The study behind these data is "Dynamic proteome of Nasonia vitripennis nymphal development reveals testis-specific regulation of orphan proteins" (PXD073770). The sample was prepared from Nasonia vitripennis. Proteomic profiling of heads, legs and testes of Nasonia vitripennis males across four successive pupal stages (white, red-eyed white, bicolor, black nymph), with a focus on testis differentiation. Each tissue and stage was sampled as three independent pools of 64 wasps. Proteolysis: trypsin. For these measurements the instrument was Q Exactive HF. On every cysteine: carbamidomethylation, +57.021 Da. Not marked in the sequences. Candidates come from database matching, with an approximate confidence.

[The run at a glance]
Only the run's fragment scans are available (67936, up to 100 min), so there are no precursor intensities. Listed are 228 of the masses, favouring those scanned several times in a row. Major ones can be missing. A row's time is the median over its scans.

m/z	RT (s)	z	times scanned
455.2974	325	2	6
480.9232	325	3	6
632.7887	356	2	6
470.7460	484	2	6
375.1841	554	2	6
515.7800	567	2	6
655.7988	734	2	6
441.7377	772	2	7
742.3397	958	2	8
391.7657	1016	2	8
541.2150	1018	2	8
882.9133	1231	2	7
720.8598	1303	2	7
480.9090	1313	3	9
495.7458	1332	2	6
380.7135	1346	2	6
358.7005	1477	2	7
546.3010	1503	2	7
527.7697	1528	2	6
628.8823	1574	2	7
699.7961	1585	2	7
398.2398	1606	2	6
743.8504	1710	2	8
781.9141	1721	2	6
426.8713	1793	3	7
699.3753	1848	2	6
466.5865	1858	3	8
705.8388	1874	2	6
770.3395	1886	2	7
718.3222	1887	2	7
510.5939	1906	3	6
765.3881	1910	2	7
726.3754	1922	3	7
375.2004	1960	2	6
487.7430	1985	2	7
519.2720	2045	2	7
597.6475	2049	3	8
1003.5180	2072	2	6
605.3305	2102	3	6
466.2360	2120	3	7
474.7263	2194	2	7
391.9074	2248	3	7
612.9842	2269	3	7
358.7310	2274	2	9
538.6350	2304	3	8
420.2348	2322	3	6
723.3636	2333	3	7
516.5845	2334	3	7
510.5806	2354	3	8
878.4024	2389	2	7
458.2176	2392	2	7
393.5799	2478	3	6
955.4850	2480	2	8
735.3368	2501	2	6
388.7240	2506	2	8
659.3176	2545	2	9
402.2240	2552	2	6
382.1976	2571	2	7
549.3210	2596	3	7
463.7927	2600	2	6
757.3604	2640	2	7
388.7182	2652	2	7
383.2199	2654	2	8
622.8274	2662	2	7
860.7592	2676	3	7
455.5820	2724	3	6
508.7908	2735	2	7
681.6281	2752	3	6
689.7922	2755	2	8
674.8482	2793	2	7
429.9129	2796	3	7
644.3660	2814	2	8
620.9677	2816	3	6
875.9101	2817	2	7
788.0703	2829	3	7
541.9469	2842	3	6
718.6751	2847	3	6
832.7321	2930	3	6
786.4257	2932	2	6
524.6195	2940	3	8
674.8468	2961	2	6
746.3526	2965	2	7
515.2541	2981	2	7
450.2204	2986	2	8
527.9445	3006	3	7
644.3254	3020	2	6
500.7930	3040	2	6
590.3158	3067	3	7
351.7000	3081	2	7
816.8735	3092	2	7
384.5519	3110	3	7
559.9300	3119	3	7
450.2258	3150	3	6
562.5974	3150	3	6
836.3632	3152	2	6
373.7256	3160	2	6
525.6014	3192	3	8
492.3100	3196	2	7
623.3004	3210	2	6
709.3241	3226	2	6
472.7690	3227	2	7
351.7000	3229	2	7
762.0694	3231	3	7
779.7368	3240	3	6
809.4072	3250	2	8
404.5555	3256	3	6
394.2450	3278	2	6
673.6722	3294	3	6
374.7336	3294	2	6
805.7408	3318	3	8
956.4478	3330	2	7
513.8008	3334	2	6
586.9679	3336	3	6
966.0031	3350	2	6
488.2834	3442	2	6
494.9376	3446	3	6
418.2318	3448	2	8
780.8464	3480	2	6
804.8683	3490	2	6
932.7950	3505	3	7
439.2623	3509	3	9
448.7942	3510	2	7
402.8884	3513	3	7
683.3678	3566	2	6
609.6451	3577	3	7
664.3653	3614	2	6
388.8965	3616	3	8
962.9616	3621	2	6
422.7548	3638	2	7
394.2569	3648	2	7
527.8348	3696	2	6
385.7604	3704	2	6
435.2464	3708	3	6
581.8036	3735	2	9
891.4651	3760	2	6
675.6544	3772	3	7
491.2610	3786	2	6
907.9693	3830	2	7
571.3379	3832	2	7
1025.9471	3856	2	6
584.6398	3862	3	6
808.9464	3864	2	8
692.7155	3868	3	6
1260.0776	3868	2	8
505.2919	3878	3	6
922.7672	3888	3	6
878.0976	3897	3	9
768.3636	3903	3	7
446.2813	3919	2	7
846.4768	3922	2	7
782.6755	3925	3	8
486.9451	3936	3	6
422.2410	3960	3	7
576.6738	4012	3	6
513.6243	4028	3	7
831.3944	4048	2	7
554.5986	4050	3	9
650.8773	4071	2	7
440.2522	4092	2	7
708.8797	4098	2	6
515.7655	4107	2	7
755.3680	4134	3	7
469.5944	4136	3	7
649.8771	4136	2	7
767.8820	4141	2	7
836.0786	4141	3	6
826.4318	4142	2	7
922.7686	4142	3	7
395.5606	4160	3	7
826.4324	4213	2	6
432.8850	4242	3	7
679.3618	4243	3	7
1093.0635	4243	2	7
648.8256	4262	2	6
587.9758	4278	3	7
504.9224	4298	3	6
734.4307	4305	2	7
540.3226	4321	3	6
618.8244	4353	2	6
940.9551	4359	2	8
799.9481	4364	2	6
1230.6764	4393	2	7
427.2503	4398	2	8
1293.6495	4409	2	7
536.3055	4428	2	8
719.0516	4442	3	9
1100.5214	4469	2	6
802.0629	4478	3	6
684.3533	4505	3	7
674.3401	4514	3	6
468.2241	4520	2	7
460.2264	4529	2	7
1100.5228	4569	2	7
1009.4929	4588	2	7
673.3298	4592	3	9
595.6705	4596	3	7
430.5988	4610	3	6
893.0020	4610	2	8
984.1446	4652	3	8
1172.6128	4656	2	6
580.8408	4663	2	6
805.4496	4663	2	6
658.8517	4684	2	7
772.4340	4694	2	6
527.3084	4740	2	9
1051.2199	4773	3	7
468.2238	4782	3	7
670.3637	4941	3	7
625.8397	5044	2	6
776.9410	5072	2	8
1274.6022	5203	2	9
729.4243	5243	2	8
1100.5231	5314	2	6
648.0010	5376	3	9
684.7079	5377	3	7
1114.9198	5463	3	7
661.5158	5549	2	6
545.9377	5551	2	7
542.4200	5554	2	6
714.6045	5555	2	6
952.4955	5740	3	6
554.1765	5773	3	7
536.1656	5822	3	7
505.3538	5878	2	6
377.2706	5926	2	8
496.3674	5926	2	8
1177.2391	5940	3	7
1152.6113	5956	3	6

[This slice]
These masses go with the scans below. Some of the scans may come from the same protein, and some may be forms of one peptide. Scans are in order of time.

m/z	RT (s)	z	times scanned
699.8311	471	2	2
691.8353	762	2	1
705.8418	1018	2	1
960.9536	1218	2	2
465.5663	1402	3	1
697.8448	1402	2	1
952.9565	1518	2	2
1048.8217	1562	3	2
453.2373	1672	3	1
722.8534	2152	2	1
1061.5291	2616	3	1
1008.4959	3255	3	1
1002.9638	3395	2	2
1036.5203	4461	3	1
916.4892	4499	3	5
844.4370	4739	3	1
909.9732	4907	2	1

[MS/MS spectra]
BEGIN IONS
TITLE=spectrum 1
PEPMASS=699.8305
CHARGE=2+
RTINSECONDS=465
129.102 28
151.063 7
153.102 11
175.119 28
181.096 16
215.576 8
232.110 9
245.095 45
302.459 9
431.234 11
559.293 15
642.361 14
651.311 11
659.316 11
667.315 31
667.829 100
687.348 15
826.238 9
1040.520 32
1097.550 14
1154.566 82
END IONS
Best hit: PM[Oxidation]GGPQQQQQQR - high, 98%
Source protein: Rasputin (A0A7M7QVV0)
Matched peaks: 175.12: y_1, 181.10: b_2-CH4SO, 245.10: b_2, 431.23: y_3, 559.29: y_4, 651.31: y_11^2, 667.83: prec-CH4SO^2, 687.35: y_5, 1040.52: y_8, 1097.55: y_9, 1154.57: y_10

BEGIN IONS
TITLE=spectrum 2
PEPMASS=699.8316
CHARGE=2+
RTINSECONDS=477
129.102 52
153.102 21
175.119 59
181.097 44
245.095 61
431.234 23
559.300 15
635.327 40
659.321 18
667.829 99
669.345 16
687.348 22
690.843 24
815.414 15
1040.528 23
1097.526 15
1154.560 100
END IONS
Same precursor as scan 1 and at about the same time. The peaks in common include scan 1's b_2, y_1, y_3, y_4, y_5, y_8, y_9 and y_10.
Best hit: PM[Oxidation]GGPQQQQQQR - high, 98%
Source protein: Rasputin (A0A7M7QVV0)
Matched peaks: 175.12: y_1, 181.10: b_2-CH4SO, 245.10: b_2, 431.23: y_3, 559.30: y_4, 667.83: prec-CH4SO^2, 687.35: y_5, 815.41: y_6, 1040.53: y_8, 1097.53: y_9, 1154.56: y_10

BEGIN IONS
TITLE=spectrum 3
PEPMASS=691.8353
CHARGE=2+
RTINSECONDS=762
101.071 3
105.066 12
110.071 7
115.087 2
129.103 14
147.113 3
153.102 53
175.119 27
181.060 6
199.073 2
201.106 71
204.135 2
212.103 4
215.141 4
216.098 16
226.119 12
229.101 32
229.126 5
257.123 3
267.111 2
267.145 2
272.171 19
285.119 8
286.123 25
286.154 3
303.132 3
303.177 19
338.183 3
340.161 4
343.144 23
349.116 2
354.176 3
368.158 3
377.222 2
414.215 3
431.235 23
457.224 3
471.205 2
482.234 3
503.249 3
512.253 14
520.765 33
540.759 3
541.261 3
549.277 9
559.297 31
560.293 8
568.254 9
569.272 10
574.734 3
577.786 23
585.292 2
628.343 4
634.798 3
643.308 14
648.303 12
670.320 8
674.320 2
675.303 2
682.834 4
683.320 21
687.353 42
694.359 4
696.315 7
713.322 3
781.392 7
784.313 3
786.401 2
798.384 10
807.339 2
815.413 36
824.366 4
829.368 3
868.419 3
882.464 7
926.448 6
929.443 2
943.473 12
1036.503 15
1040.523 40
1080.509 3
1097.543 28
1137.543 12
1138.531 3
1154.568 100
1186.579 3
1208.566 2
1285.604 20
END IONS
Against scan 1, the neutral mass is about 15.99 Da lighter. Recurring here: that scan's y_1, y_3, y_4, y_5, y_8, y_9 and y_10. Moved by the same mass, divided by the ion's charge: that scan's b_2 to 229.10, y_11^2 to 643.31.
Best hit: PMGGPQQQQQQR - high, 99%
Source protein: Rasputin (A0A7M7QVV0)
Matched peaks: 101.07: Imm-Q, 175.12: y_1, 201.11: a_2, 212.10: int(GGP), 226.12: int(PQ), 229.10: b_2, 257.12: int(QQ), 286.12: b_3, 286.15: y_2-NH3, 303.18: y_2, 340.16: int(GGPQ), 343.14: b_4, 354.18: int(PQQ), 414.22: y_3-NH3, 431.24: y_3, 482.23: int(PQQQ), 512.25: y_8-NH3^2, 520.77: y_8^2, 540.76: y_9-NH3^2, 541.26: y_9-NH3^2 13C, 549.28: y_9^2, 559.30: y_4, 568.25: b_6, 569.27: y_10-NH3^2, 577.79: y_10^2, 634.80: y_11-NH3^2, 643.31: y_11^2, 682.83: prec-H2O^2, 683.32: prec-NH3^2, 687.35: y_5, 696.32: b_7, 798.38: y_6-NH3, 807.34: b_8-NH3, 815.41: y_6, 824.37: b_8, 926.45: y_7-NH3, 943.47: y_7, 1040.52: y_8, 1097.54: y_9, 1137.54: y_10-NH3, 1154.57: y_10, 1285.60: y_11

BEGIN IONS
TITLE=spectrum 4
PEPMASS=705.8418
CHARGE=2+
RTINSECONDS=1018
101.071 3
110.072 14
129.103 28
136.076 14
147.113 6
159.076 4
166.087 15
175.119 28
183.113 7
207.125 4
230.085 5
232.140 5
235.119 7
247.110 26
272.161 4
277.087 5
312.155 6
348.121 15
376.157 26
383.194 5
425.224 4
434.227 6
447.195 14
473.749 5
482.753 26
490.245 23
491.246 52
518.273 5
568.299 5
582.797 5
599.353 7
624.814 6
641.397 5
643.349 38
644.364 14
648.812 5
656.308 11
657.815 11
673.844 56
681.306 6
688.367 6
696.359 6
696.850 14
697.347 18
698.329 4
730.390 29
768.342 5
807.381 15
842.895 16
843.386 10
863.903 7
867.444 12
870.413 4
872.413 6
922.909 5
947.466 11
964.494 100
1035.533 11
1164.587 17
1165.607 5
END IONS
Best hit: VM[Oxidation]EAPHSPQSVGR - high, 99%
Source protein: Rasputin (A0A7M7QVV0)
Matched peaks: 101.07: Imm-Q, 110.07: Imm-H, 175.12: y_1, 183.11: b_2-CH4SO, 207.13: int(PH-CO), 232.14: y_2, 235.12: int(PH), 247.11: b_2, 277.09: int(M[Oxidation]E), 312.16: b_3-CH4SO, 348.12: int(M[Oxidation]EA), 376.16: b_3, 383.19: b_4-CH4SO, 425.22: y_8-H2O^2, 434.23: y_8^2, 447.20: b_4, 473.75: y_9-H2O^2, 482.75: y_9^2, 518.27: y_10^2, 582.80: y_11^2, 643.35: y_6, 656.31: y_12^2, 673.84: prec-CH4SO^2, 681.31: b_6, 696.85: prec-H2O^2, 697.35: prec-H2O^2 13C, 730.39: y_7, 768.34: b_7, 867.44: y_8, 947.47: y_9-NH3, 964.49: y_9, 1035.53: y_10, 1164.59: y_11

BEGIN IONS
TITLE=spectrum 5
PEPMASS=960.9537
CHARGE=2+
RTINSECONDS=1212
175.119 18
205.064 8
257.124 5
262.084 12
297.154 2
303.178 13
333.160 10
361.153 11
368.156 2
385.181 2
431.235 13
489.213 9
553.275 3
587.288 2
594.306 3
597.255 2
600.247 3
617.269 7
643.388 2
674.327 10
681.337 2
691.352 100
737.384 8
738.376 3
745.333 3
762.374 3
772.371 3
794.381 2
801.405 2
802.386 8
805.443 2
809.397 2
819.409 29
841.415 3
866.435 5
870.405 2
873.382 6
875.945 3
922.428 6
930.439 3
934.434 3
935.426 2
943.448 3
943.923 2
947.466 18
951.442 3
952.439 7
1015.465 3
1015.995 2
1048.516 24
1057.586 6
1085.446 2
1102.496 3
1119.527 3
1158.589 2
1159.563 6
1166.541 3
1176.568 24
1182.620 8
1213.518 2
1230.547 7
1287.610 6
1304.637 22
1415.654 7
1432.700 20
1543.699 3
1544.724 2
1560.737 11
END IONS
Best hit: M[Oxidation]GGVQQQQTQQPYQQR - high, 99%
Source protein: Rasputin (A0A7M7QVV0)
Matched peaks: 175.12: y_1, 205.06: b_2, 257.12: int(QQ), 262.08: b_3, 297.15: b_4-CH4SO, 303.18: y_2, 333.16: a_4, 361.15: b_4, 385.18: int(QQQ), 431.24: y_3, 489.21: b_5, 553.28: b_6-CH4SO, 594.31: y_4, 600.25: b_6-NH3, 617.27: b_6, 674.33: y_5-NH3, 691.35: y_5, 745.33: b_7, 772.37: y_12-NH3^2, 802.39: y_6-NH3, 819.41: y_6, 873.38: b_8, 930.44: y_7-NH3, 947.47: y_7, 952.44: prec-NH3^2, 1048.52: y_8, 1102.50: b_10, 1159.56: y_9-NH3, 1176.57: y_9, 1213.52: b_11-NH3, 1230.55: b_11, 1287.61: y_10-NH3, 1304.64: y_10, 1415.65: y_11-NH3, 1432.70: y_11, 1543.70: y_12-NH3, 1560.74: y_12

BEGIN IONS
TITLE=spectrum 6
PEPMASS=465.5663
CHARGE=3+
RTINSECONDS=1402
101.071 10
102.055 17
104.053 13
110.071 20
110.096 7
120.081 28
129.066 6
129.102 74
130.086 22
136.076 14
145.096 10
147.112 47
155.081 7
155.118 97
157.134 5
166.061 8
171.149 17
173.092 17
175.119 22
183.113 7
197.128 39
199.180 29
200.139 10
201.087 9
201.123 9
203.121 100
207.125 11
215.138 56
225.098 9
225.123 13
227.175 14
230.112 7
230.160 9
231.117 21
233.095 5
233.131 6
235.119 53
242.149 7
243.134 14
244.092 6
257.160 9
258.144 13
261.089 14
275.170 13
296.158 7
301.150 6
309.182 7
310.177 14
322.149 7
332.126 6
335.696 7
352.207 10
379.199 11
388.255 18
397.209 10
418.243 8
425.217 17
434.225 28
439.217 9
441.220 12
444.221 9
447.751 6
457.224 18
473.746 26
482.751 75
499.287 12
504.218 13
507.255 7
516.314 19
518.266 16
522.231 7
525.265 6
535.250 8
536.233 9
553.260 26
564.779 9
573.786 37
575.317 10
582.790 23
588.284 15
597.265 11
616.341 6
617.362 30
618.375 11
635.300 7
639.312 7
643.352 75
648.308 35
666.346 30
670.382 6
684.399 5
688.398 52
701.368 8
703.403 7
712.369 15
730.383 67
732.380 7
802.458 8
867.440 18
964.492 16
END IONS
Compared with scan 4, the neutral mass is about 15.99 Da lighter. Shared peaks include that scan's y_6, y_7, y_8, y_8^2, y_9, y_9^2, y_10^2 and y_11^2. Shifted by that mass, divided by the ion's charge: scan 4's b_2 to 231.12, y_12^2 to 648.31.
Best hit: VMEAPHSPQSVGR - high, 99%
Source protein: Rasputin (A0A7M7QVV0)
Matched peaks: 101.07: Imm-Q, 102.06: Imm-E, 104.05: Imm-M, 110.07: Imm-H, 175.12: y_1, 203.12: a_2, 231.12: b_2, 322.15: int(PHS), 332.13: int(MEA), 418.24: y_4, 425.22: y_8-H2O^2, 434.23: y_8^2, 473.75: y_9-H2O^2, 482.75: y_9^2, 518.27: y_10^2, 573.79: y_11-H2O^2, 582.79: y_11^2, 639.31: y_12-H2O^2, 643.35: y_6, 648.31: y_12^2, 712.37: y_7-H2O, 730.38: y_7, 867.44: y_8, 964.49: y_9
Probably mixed in: ELATQIQK/2 at m/z 465.77, with 147.11: y_1, 243.13: b_2, 275.17: y_2, 388.26: y_3, 516.31: y_4, 617.36: y_5, 688.40: y_6

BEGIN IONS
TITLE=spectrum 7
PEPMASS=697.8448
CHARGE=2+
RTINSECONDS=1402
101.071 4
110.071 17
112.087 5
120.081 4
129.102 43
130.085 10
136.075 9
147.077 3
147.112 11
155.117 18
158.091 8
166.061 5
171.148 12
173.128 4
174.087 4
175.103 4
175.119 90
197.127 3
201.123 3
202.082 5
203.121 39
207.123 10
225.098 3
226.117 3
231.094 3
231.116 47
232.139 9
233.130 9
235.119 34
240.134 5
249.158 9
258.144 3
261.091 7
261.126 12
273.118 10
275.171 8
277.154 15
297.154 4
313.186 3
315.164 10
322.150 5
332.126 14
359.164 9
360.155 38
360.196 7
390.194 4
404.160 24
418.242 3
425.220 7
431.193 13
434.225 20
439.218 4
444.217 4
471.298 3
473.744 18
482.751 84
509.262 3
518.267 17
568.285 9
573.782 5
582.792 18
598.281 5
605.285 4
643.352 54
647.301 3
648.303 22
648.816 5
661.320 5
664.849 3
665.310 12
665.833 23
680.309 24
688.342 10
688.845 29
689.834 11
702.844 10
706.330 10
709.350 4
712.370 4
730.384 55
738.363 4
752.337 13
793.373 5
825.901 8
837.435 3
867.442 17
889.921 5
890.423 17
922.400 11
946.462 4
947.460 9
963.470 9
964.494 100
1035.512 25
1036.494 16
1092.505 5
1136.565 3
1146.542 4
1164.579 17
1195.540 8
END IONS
The same neutral mass as scan 6, at another charge and at about the same time. Shared peaks include scan 6's y_7, y_8, y_8^2, y_9, y_9^2, y_10^2, y_11^2 and y_12^2.
Best hit: VMEAPHSPQSVGR - high, 99%
Source protein: Rasputin (A0A7M7QVV0)
Matched peaks: 101.07: Imm-Q, 110.07: Imm-H, 112.09: Imm-R-NH3, 158.09: y_1-NH3, 175.12: y_1, 203.12: a_2, 207.12: int(PH-CO), 225.10: int(HS), 226.12: int(PQ), 231.12: b_2, 232.14: y_2, 235.12: int(PH), 261.09: int(ME), 297.15: int(QSV-H2O), 315.16: int(QSV), 322.15: int(PHS), 332.13: int(MEA), 360.16: b_3, 418.24: y_4, 425.22: y_8-H2O^2, 431.19: b_4, 434.23: y_8^2, 473.74: y_9-H2O^2, 482.75: y_9^2, 509.26: y_10-H2O^2, 518.27: y_10^2, 573.78: y_11-H2O^2, 582.79: y_11^2, 643.35: y_6, 647.30: b_6-H2O, 648.30: y_12^2, 665.31: b_6, 688.85: prec-H2O^2, 712.37: y_7-H2O, 730.38: y_7, 752.34: b_7, 867.44: y_8, 947.46: y_9-NH3, 964.49: y_9, 1164.58: y_11

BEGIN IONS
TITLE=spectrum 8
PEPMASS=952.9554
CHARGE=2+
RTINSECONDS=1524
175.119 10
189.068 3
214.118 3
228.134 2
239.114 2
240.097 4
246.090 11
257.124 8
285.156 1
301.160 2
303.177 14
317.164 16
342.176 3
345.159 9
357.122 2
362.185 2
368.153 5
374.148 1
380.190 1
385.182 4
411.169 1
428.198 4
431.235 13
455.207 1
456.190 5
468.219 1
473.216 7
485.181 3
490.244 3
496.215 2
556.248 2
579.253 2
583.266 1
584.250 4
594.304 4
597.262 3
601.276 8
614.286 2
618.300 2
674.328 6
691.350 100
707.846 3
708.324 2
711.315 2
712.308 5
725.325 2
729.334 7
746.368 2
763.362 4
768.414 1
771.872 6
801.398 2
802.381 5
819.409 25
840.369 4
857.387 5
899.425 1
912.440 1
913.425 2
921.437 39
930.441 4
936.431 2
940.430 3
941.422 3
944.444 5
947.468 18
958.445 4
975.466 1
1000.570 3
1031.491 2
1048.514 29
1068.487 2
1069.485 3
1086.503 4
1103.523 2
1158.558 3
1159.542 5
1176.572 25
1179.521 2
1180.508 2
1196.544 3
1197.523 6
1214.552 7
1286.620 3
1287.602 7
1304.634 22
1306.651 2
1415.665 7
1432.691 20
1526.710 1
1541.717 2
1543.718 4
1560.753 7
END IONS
Relative to scan 5, the neutral mass is about 16.00 Da lighter. Recurring here: that scan's y_5, y_6, y_7, y_8, y_9, y_10, y_11 and y_12. Moved by the same mass: that scan's b_2 to 189.07, b_3 to 246.09, b_4 to 345.16, b_5 to 473.22, b_6 to 601.28.
Best hit: MGGVQQQQTQQPYQQR - high, 99%
Source protein: Rasputin (A0A7M7QVV0)
Matched peaks: 175.12: y_1, 189.07: b_2, 214.12: int(GGV), 228.13: int(VQ), 246.09: b_3, 257.12: int(QQ), 285.16: int(GVQ), 303.18: y_2, 317.16: a_4, 342.18: int(GGVQ), 345.16: b_4, 385.18: int(QQQ), 431.24: y_3, 455.21: b_5-H2O, 456.19: b_5-NH3, 473.22: b_5, 583.27: b_6-H2O, 584.25: b_6-NH3, 594.30: y_4, 601.28: b_6, 674.33: y_5-NH3, 691.35: y_5, 707.85: y_11-H2O^2, 712.31: b_7-NH3, 729.33: b_7, 771.87: y_12-H2O^2, 802.38: y_6-NH3, 819.41: y_6, 840.37: b_8-NH3, 857.39: b_8, 930.44: y_7-NH3, 940.43: b_9-H2O, 941.42: b_9-NH3, 944.44: prec-NH3^2, 947.47: y_7, 958.45: b_9, 1031.49: y_8-NH3, 1048.51: y_8, 1068.49: b_10-H2O, 1086.50: b_10, 1158.56: y_9-H2O, 1159.54: y_9-NH3, 1176.57: y_9, 1196.54: b_11-H2O, 1197.52: b_11-NH3, 1214.55: b_11, 1286.62: y_10-H2O, 1287.60: y_10-NH3, 1304.63: y_10, 1415.67: y_11-NH3, 1432.69: y_11, 1543.72: y_12-NH3, 1560.75: y_12

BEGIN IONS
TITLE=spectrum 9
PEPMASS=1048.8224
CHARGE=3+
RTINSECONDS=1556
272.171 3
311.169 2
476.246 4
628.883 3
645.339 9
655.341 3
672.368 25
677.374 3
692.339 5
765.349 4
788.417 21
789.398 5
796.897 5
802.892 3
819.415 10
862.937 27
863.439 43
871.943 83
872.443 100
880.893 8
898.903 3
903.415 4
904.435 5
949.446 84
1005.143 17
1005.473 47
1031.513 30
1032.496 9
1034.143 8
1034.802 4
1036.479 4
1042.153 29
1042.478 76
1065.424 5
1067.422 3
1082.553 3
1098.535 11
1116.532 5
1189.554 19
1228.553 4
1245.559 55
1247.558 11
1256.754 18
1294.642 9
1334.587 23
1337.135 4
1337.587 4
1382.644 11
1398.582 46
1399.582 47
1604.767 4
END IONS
Best hit: EGPGNPGRPNPGDGNMGRPMGGPQQQQQQR with an M+2 precursor - low, 60%
Source protein: Rasputin (A0A7M7QVV0), if the peptide is right
Matched peaks: 765.35: b_8, 880.89: b_18^2, 949.45: y_17^2, 1005.14: y_29^3, 1005.47: y_29^3 13C, 1042.15: prec-H2O^3, 1042.48: prec-NH3^3, 1189.55: y_22^2, 1228.55: b_25^2, 1245.56: b_13, 1382.64: y_12, 1399.58: b_15-NH3

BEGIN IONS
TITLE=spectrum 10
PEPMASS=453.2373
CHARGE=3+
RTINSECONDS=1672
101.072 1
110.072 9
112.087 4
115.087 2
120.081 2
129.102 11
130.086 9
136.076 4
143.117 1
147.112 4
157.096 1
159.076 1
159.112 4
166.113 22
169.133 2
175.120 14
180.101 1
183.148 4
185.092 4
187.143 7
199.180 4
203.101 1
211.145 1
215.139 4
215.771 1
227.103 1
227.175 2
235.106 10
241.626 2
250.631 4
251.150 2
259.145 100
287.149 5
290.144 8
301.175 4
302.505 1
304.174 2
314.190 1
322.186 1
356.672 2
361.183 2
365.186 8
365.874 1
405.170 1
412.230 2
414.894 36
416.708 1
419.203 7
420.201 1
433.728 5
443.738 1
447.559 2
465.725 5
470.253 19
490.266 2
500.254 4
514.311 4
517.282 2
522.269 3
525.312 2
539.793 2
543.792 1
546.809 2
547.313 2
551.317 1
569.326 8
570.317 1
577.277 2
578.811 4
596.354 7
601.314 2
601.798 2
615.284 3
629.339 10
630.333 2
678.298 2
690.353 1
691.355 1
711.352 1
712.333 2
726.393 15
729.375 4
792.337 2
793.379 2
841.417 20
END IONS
Best hit: DFRPLPDGERR - high, 99%
Source protein: Rasputin (A0A7M7QVV0)
Matched peaks: 112.09: Imm-R-NH3, 120.08: Imm-F, 166.11: y_2^2, 175.12: y_1, 183.15: int(PL-CO), 211.15: int(PL), 235.11: a_2, 250.63: y_4-NH3^2, 259.15: y_4^2, 304.17: int(FR), 314.19: y_2-NH3, 356.67: y_6-NH3^2, 365.19: y_6^2, 365.87: y_9^3, 414.89: y_10^3, 419.20: b_3, 447.56: prec-NH3^3, 470.25: y_8^2, 500.25: y_4-NH3, 514.31: int(FRPL), 517.28: y_4, 539.79: y_9-NH3^2, 615.28: y_5-NH3, 629.34: b_5, 711.35: y_6-H2O, 712.33: y_6-NH3, 726.39: b_6, 841.42: b_7

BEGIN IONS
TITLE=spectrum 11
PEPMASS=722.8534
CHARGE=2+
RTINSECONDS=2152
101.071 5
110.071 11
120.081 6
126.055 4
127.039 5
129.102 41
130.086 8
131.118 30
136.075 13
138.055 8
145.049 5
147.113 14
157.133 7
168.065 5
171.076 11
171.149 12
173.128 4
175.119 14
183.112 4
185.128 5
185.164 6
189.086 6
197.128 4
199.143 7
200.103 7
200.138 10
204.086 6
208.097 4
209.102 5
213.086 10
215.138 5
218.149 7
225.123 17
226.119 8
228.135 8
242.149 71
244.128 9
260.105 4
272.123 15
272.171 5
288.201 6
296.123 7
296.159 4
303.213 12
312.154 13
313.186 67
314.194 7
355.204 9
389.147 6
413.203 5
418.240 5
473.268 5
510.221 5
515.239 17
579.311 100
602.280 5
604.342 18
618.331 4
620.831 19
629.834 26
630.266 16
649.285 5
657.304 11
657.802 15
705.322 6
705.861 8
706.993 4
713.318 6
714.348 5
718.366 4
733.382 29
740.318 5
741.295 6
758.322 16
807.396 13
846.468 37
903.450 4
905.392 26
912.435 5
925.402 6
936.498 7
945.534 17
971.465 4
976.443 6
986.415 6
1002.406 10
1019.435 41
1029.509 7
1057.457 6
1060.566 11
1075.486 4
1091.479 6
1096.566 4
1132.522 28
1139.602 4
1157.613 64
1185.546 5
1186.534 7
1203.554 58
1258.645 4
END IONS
Best hit: IQALNFQDCHAK - high, 99%
Source protein: Rasputin (A0A7M7QVV0)
Matched peaks: 101.07: Imm-Q, 110.07: Imm-H, 120.08: Imm-F, 129.10: y_1-H2O, 130.09: y_1-NH3, 147.11: y_1, 200.14: y_2-H2O, 218.15: y_2, 225.12: b_2-NH3, 242.15: b_2, 296.16: b_3-NH3, 313.19: b_3, 355.20: y_3, 510.22: y_8^2, 515.24: y_4, 602.28: y_10^2, 630.27: y_5, 657.30: y_11-H2O^2, 657.80: y_11-NH3^2, 740.32: y_6-H2O, 741.30: y_6-NH3, 758.32: y_6, 905.39: y_7, 1002.41: y_8-NH3, 1019.44: y_8, 1132.52: y_9, 1185.55: y_10-H2O, 1186.53: y_10-NH3, 1203.55: y_10

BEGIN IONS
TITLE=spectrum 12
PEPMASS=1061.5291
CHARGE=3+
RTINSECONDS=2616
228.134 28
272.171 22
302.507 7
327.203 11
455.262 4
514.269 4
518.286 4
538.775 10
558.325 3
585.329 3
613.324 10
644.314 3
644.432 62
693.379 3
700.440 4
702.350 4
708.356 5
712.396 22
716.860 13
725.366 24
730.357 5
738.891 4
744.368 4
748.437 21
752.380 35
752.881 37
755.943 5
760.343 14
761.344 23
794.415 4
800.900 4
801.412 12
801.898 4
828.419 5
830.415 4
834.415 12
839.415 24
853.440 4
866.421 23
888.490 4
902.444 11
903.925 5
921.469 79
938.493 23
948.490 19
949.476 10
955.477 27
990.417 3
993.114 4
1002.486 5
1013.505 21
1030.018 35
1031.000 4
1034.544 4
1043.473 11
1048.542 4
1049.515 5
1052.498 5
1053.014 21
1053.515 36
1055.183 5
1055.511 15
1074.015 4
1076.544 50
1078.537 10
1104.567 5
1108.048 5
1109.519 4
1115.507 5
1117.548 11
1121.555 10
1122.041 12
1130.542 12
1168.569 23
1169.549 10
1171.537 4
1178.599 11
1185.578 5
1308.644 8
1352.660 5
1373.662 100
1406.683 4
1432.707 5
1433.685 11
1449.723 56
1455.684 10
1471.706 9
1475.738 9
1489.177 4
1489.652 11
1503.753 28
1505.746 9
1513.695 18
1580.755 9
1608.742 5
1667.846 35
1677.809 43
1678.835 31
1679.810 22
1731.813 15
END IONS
Best hit: IEDRVPTHQPTTGAPMPSSGSIPMGQHVPR with an M+2 precursor - high, 99%
Source protein: Rasputin (A0A7M7QVV0)
Matched peaks: 272.17: y_2, 514.27: b_4, 538.78: b_9^2, 613.32: b_5, 693.38: y_6, 708.36: b_13-NH3^2, 716.86: b_13^2, 725.37: y_14^2, 752.38: b_14^2, 752.88: b_14^2 13C, 794.42: b_7-NH3, 800.90: b_15^2, 830.42: y_16-H2O^2, 839.42: y_16^2, 866.42: b_16^2, 921.47: y_8, 948.49: b_8, 949.48: b_18-H2O^2, 1034.54: y_9, 1053.01: y_21^2, 1053.52: y_21^2 13C, 1055.18: prec-NH3^3, 1055.51: prec-NH3^3 13C, 1074.02: b_21^2, 1076.54: b_9, 1104.57: y_10-NH3, 1108.05: y_22-H2O^2, 1121.56: b_22-H2O^2, 1122.04: b_22-NH3^2, 1130.54: b_22^2, 1178.60: y_11, 1185.58: y_23^2, 1352.66: y_13, 1432.71: b_13, 1449.72: y_14, 1503.75: b_14, 1580.76: y_15, 1677.81: y_16, 1731.81: y_17-NH3

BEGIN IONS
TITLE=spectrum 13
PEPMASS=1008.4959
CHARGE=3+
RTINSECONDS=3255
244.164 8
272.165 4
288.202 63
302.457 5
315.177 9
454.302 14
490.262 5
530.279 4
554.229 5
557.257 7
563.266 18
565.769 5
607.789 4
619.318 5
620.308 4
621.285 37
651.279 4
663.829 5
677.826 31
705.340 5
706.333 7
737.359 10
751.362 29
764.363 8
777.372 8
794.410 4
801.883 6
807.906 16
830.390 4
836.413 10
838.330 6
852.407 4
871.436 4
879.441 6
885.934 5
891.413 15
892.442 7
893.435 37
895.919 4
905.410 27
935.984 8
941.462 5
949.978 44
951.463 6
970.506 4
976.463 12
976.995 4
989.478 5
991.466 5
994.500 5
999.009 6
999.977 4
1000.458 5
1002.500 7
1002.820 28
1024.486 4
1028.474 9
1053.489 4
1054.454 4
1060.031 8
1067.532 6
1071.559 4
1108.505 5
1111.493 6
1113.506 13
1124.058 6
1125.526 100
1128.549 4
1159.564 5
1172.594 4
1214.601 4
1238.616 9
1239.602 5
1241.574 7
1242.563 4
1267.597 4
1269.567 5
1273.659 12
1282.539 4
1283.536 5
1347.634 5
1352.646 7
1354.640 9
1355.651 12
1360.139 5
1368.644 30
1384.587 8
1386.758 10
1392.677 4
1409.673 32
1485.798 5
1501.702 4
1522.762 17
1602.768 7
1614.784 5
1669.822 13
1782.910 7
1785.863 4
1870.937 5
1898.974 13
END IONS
Best hit: TGRPGGYTDAHQLFLGNLPHNASESDLR - high, 99%
Source protein: Rasputin (A0A7M7QVV0)
Matched peaks: 288.20: y_2, 315.18: b_3, 490.26: y_4, 557.26: b_11^2, 563.27: y_10^2, 621.29: b_12^2, 677.83: b_13^2, 705.34: y_13^2, 706.33: y_6, 751.36: b_14^2, 777.37: y_7, 807.91: b_15^2, 836.41: b_16^2, 891.41: y_8, 893.44: b_17^2, 905.41: b_9, 941.46: b_18-NH3^2, 949.98: b_18^2, 1002.50: prec-H2O^3, 1002.82: prec-NH3^3, 1028.47: y_9, 1060.03: y_19^2, 1108.51: y_10-NH3, 1113.51: b_11, 1124.06: b_21^2, 1125.53: y_10, 1159.56: b_22^2, 1238.62: y_11, 1241.57: b_12, 1267.60: b_24^2, 1352.65: y_12, 1354.64: b_13, 1355.65: b_13 13C, 1360.14: b_26-NH3^2, 1368.64: b_26^2, 1409.67: y_13, 1501.70: b_14, 1522.76: y_14, 1614.78: b_15, 1669.82: y_15, 1782.91: y_16, 1785.86: b_17

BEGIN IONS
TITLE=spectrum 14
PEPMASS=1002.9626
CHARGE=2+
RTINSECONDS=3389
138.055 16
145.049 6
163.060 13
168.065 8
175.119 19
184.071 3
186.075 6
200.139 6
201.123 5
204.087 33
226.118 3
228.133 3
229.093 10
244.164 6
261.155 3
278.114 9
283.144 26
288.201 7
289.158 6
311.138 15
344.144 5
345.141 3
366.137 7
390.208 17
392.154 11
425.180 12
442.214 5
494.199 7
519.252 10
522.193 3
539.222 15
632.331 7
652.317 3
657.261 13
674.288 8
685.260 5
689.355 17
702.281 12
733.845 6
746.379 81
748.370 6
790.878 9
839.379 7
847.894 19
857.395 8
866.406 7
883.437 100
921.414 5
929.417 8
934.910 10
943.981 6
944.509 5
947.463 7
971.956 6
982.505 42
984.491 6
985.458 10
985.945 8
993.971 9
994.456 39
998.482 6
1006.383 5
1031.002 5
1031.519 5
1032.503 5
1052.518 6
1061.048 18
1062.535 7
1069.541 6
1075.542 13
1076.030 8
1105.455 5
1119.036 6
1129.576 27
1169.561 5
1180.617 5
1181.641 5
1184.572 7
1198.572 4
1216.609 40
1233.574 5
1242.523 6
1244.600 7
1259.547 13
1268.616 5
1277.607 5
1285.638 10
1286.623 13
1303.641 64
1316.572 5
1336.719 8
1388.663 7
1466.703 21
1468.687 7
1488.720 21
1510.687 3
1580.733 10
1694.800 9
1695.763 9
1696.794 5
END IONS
Best hit: FYNNYSSFVHGGLETNR - high, 99%
Source protein: Rasputin (A0A7M7QVV0)
Matched peaks: 175.12: y_1, 228.13: int(GGL), 229.09: int(NN), 278.11: int(YN), 283.14: a_2, 289.16: y_2, 311.14: b_2, 345.14: int(ETN), 390.21: y_3, 392.15: int(YNN), 425.18: b_3, 442.21: y_8^2, 519.25: y_4, 522.19: b_4-NH3, 539.22: b_4, 632.33: y_5, 652.32: y_12^2, 674.29: a_5, 685.26: b_5-NH3, 689.36: y_6, 702.28: b_5, 733.85: y_13^2, 746.38: y_7, 790.88: y_14^2, 839.38: y_15-NH3^2, 847.89: y_15^2, 866.41: y_8-NH3, 883.44: y_8, 929.42: y_16^2, 982.51: y_9, 993.97: prec-H2O^2, 994.46: prec-NH3^2, 1006.38: b_8-NH3, 1105.46: b_9-NH3, 1129.58: y_10, 1198.57: y_11-H2O, 1216.61: y_11, 1242.52: b_10-NH3, 1259.55: b_10, 1285.64: y_12-H2O, 1286.62: y_12-NH3, 1303.64: y_12, 1316.57: b_11, 1466.70: y_13, 1468.69: b_13-H2O, 1580.73: y_14, 1694.80: y_15

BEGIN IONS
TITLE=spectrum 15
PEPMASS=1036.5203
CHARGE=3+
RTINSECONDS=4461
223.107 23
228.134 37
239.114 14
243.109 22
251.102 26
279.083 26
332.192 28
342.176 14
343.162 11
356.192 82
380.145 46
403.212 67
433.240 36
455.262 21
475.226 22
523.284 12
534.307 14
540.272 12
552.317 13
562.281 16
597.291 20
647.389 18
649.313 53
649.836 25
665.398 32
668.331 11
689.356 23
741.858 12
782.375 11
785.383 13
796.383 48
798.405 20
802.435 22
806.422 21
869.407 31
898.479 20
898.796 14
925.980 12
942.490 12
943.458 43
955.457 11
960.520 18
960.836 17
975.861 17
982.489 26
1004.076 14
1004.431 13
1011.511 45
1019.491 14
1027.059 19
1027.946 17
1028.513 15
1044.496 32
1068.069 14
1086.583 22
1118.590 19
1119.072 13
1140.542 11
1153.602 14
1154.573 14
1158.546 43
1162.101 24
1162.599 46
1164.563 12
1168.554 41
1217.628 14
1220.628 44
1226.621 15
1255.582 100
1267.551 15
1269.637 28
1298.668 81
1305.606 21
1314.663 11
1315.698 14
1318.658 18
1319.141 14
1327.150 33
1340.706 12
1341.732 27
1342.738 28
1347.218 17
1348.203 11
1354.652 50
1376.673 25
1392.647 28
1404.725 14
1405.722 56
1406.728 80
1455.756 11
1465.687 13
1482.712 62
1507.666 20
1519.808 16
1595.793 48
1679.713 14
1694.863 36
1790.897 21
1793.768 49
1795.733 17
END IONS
Best hit: INQVDSQSTLGNGVVIQVSGELSNAGHPMR - high, 99%
Source protein: Rasputin (A0A7M7QVV0)
Matched peaks: 228.13: b_2, 243.11: int(NAG), 342.18: int(NQV), 343.16: int(QVD), 356.19: b_3, 403.21: y_3, 455.26: b_4, 540.27: y_4, 597.29: y_5, 668.33: y_6, 741.86: y_14^2, 782.38: y_7, 785.38: b_7, 798.41: y_15^2, 869.41: y_8, 925.98: y_18^2, 955.46: b_9-H2O, 982.49: y_9, 1011.51: y_20^2, 1118.59: y_22^2, 1162.10: y_23^2, 1162.60: y_23^2 13C, 1168.55: y_11, 1255.58: y_12, 1269.64: y_25^2, 1327.15: y_26^2, 1354.65: y_13, 1376.67: y_27^2, 1465.69: y_14-NH3, 1482.71: y_14, 1595.79: y_15, 1694.86: y_16

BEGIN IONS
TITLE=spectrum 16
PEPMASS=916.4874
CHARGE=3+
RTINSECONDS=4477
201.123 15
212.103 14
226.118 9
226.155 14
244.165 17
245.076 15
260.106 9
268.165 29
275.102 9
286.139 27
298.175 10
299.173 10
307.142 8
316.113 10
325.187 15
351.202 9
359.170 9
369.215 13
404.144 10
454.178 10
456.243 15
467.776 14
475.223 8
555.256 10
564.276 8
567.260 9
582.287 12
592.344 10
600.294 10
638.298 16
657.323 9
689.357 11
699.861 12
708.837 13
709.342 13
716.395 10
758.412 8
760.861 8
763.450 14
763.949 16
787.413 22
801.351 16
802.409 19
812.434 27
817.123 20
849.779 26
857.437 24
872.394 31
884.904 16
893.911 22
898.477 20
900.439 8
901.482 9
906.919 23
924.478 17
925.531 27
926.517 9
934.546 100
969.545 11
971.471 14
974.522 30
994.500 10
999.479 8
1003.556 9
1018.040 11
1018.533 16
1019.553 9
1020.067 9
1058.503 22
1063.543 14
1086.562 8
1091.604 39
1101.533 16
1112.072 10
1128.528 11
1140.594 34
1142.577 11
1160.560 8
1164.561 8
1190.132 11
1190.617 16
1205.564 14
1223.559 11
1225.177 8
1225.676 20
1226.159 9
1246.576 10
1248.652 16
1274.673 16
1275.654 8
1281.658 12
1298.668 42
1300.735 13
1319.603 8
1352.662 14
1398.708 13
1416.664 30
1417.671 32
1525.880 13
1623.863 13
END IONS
Best hit: SLPAVGSTSPQVPKPSIS[Phospho]PPPIQNLR - medium, 80%; or SLPAVGSTSPQVPKPS[Phospho]ISPPPIQNLR - very low, 10%
These differ only in where the modification sits.
Source protein: Rasputin (A0A7M7QVV0)
Matched peaks, assuming the first: 201.12: b_2, 268.17: int(PAV), 286.14: int(TSP), 298.18: b_3, 325.19: int(PQV), 351.20: b_4-H2O, 369.22: b_4, 467.78: y_8^2, 699.86: y_12^2, 758.41: b_16-H2O^2, 763.45: y_14-H3PO4^2, 763.95: y_14-H3PO4^2 13C, 812.43: y_14^2, 849.78: y_24^3, 925.53: y_17-H3PO4^2, 934.55: y_8, 974.52: y_17^2, 1018.04: y_18^2, 1018.53: y_18^2 13C, 1091.60: y_21-H3PO4^2, 1101.53: y_9, 1112.07: y_20^2, 1140.59: y_21^2, 1190.13: y_22^2, 1225.18: y_24-H3PO4^2, 1225.68: y_24-H3PO4^2 13C, 1300.74: y_12-H3PO4, 1398.71: y_12, 1525.88: y_14-H3PO4, 1623.86: y_14

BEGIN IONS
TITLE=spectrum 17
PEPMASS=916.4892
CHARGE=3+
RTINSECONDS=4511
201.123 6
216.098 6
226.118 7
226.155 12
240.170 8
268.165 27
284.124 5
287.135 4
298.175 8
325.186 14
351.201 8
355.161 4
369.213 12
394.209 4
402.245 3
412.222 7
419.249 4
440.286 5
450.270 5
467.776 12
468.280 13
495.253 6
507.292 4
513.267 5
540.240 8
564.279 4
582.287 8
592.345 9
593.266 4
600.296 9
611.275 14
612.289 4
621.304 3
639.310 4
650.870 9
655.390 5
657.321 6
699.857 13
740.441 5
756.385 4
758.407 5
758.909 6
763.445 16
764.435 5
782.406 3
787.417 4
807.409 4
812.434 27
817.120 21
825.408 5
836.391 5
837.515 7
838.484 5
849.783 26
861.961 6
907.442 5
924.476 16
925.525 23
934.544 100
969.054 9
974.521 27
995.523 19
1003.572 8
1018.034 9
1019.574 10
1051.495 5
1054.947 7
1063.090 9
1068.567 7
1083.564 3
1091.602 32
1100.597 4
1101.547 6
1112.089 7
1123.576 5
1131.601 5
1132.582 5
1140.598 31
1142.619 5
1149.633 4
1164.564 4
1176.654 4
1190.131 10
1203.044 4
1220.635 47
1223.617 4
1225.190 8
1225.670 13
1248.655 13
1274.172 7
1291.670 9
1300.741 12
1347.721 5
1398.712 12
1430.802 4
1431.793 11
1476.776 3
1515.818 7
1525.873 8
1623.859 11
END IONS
Best hit: SLPAVGSTSPQVPKPSIS[Phospho]PPPIQNLR - fairly high, 95%
Source protein: Rasputin (A0A7M7QVV0)
Matched peaks: 201.12: b_2, 226.12: int(PQ), 226.16: int(PK), 268.17: int(PAV), 298.18: b_3, 325.19: int(PQV), 351.20: b_4-H2O, 369.21: b_4, 402.25: y_3, 419.25: y_7^2, 440.29: a_5, 450.27: b_5-H2O, 467.78: y_8^2, 468.28: b_5, 507.29: b_6-H2O, 513.27: int(PAVGST), 650.87: y_12-H3PO4^2, 699.86: y_12^2, 740.44: y_6, 758.41: b_16-H2O^2, 758.91: b_16-NH3^2, 763.45: y_14-H3PO4^2, 782.41: b_9-H2O, 812.43: y_14^2, 849.78: y_24^3, 861.96: y_15^2, 907.44: b_18^2, 925.53: y_17-H3PO4^2, 934.54: y_8, 969.05: y_18-H3PO4^2, 974.52: y_17^2, 1003.57: y_9-H3PO4, 1018.03: y_18^2, 1019.57: y_19-H3PO4^2, 1063.09: y_20-H3PO4^2, 1068.57: y_19^2, 1091.60: y_21-H3PO4^2, 1101.55: y_9, 1112.09: y_20^2, 1131.60: y_21-H2O^2, 1140.60: y_21^2, 1176.65: y_23-H3PO4^2, 1190.13: y_22^2, 1225.19: y_24-H3PO4^2, 1274.17: y_24^2, 1300.74: y_12-H3PO4, 1398.71: y_12, 1515.82: b_16-H2O, 1525.87: y_14-H3PO4, 1623.86: y_14

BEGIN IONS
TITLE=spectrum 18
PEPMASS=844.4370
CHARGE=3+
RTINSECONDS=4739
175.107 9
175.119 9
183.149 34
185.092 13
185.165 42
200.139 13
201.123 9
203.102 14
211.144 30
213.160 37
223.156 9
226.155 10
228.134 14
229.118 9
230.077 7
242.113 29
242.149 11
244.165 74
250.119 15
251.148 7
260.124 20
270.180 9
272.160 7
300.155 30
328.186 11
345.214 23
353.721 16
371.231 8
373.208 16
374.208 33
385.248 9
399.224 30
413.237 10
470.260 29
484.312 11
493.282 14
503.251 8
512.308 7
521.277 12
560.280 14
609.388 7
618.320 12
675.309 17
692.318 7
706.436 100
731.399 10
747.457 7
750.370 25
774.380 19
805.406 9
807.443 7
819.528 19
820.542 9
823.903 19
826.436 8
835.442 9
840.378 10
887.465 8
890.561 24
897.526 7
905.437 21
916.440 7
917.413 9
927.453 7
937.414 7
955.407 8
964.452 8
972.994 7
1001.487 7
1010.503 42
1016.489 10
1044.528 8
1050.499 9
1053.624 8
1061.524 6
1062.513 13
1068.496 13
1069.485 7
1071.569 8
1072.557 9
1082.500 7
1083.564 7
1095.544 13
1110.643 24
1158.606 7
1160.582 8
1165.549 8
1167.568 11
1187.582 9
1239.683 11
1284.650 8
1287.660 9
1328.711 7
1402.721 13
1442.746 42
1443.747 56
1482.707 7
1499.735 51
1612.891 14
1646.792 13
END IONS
Best hit: VLADLPIYFPDENGQKLNVEEK - high, 99%
Source protein: Rasputin (A0A7M7QVV0)
Matched peaks: 185.17: a_2, 203.10: y_3^2, 213.16: b_2, 300.16: int(LAD), 371.23: a_4, 374.21: int(PIY), 399.22: b_4, 413.24: int(LADL), 484.31: a_5, 512.31: b_5, 521.28: int(PIYF), 731.40: y_6, 750.37: y_13^2, 823.90: y_14^2, 905.44: y_15^2, 1010.50: y_17^2, 1158.61: y_10, 1287.66: y_11, 1482.71: y_13-NH3, 1499.74: y_13, 1646.79: y_14

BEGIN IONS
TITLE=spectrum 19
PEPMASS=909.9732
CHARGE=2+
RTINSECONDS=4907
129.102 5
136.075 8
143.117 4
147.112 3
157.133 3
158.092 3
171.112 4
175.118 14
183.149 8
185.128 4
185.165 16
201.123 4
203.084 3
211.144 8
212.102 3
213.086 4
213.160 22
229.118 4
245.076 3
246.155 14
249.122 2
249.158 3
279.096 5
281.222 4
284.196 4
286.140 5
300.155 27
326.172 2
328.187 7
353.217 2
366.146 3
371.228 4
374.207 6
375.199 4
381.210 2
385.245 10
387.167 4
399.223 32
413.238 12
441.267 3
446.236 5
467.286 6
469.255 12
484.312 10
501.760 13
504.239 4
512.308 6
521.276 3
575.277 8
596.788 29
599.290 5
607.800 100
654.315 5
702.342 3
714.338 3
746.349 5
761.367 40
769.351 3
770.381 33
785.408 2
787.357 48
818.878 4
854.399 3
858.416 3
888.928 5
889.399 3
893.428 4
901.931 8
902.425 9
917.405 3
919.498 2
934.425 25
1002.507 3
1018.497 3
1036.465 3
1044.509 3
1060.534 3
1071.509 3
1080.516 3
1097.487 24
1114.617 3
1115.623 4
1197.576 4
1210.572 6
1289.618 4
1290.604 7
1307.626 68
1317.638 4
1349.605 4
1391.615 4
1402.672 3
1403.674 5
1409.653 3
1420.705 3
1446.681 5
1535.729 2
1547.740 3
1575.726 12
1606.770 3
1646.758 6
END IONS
Compared with scan 18, the neutral mass is about 712.36 Da lighter. The peaks in common include scan 18's b_2, b_4 and b_5. Moved by the same mass, divided by the ion's charge: that scan's y_14 to 934.43 (y_8 here), y_17^2 to 654.32 (y_11^2 here).
Best hit: VLADLPIYFPDENGQK - fairly high, 90%
Source protein: Rasputin (A0A7M7QVV0)
Matched peaks: 129.10: y_1-H2O, 136.08: Imm-Y, 147.11: y_1, 185.17: a_2, 213.16: b_2, 284.20: b_3, 300.16: int(LAD), 326.17: int(DLP), 371.23: a_4, 374.21: int(PIY), 381.21: b_4-H2O, 399.22: b_4, 413.24: int(LADL), 446.24: y_4, 484.31: a_5, 512.31: b_5, 521.28: int(PIYF), 575.28: y_5, 596.79: y_10-H2O^2, 654.32: y_11^2, 702.34: y_12-NH3^2, 769.35: y_7-H2O, 787.36: y_7, 917.41: y_8-NH3, 934.43: y_8, 1097.49: y_9, 1210.57: y_10, 1289.62: y_11-H2O, 1290.60: y_11-NH3, 1307.63: y_11, 1403.67: y_12-NH3, 1420.71: y_12, 1535.73: y_13, 1606.77: y_14

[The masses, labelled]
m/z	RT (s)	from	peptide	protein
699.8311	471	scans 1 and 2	PM[Oxidation]GGPQQQQQQR	Rasputin (A0A7M7QVV0)
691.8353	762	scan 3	PMGGPQQQQQQR	Rasputin (A0A7M7QVV0)
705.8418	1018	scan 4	VM[Oxidation]EAPHSPQSVGR	Rasputin (A0A7M7QVV0)
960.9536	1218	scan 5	M[Oxidation]GGVQQQQTQQPYQQR	Rasputin (A0A7M7QVV0)
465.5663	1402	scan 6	VMEAPHSPQSVGR	Rasputin (A0A7M7QVV0)
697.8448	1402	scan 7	VMEAPHSPQSVGR	Rasputin (A0A7M7QVV0)
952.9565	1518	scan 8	MGGVQQQQTQQPYQQR	Rasputin (A0A7M7QVV0)
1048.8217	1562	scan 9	EGPGNPGRPNPGDGNMGRPMGGPQQQQQQR with an M+2 precursor (uncertain)	Rasputin (A0A7M7QVV0), if the peptide is right
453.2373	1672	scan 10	DFRPLPDGERR	Rasputin (A0A7M7QVV0)
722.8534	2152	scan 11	IQALNFQDCHAK	Rasputin (A0A7M7QVV0)
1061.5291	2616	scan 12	IEDRVPTHQPTTGAPMPSSGSIPMGQHVPR with an M+2 precursor	Rasputin (A0A7M7QVV0)
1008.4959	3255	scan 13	TGRPGGYTDAHQLFLGNLPHNASESDLR	Rasputin (A0A7M7QVV0)
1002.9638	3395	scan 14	FYNNYSSFVHGGLETNR	Rasputin (A0A7M7QVV0)
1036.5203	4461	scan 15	INQVDSQSTLGNGVVIQVSGELSNAGHPMR	Rasputin (A0A7M7QVV0)
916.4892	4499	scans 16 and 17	SLPAVGSTSPQVPKPSIS[Phospho]PPPIQNLR	Rasputin (A0A7M7QVV0)
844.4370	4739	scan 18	VLADLPIYFPDENGQKLNVEEK	Rasputin (A0A7M7QVV0)
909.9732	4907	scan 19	VLADLPIYFPDENGQK	Rasputin (A0A7M7QVV0)

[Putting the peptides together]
- Scans 1, 2, 3, 4, 5, 6, 7, 8, 10, 11, 12, 13, 14, 15, 16, 17, 18 and 19: 12 peptides of Rasputin (A0A7M7QVV0). These scans cover residues 2-14, 34-50, 65-106, 352-423, 434-472, 522-543 and 567-578 of its 628 residues. Scan 9 may belong here too.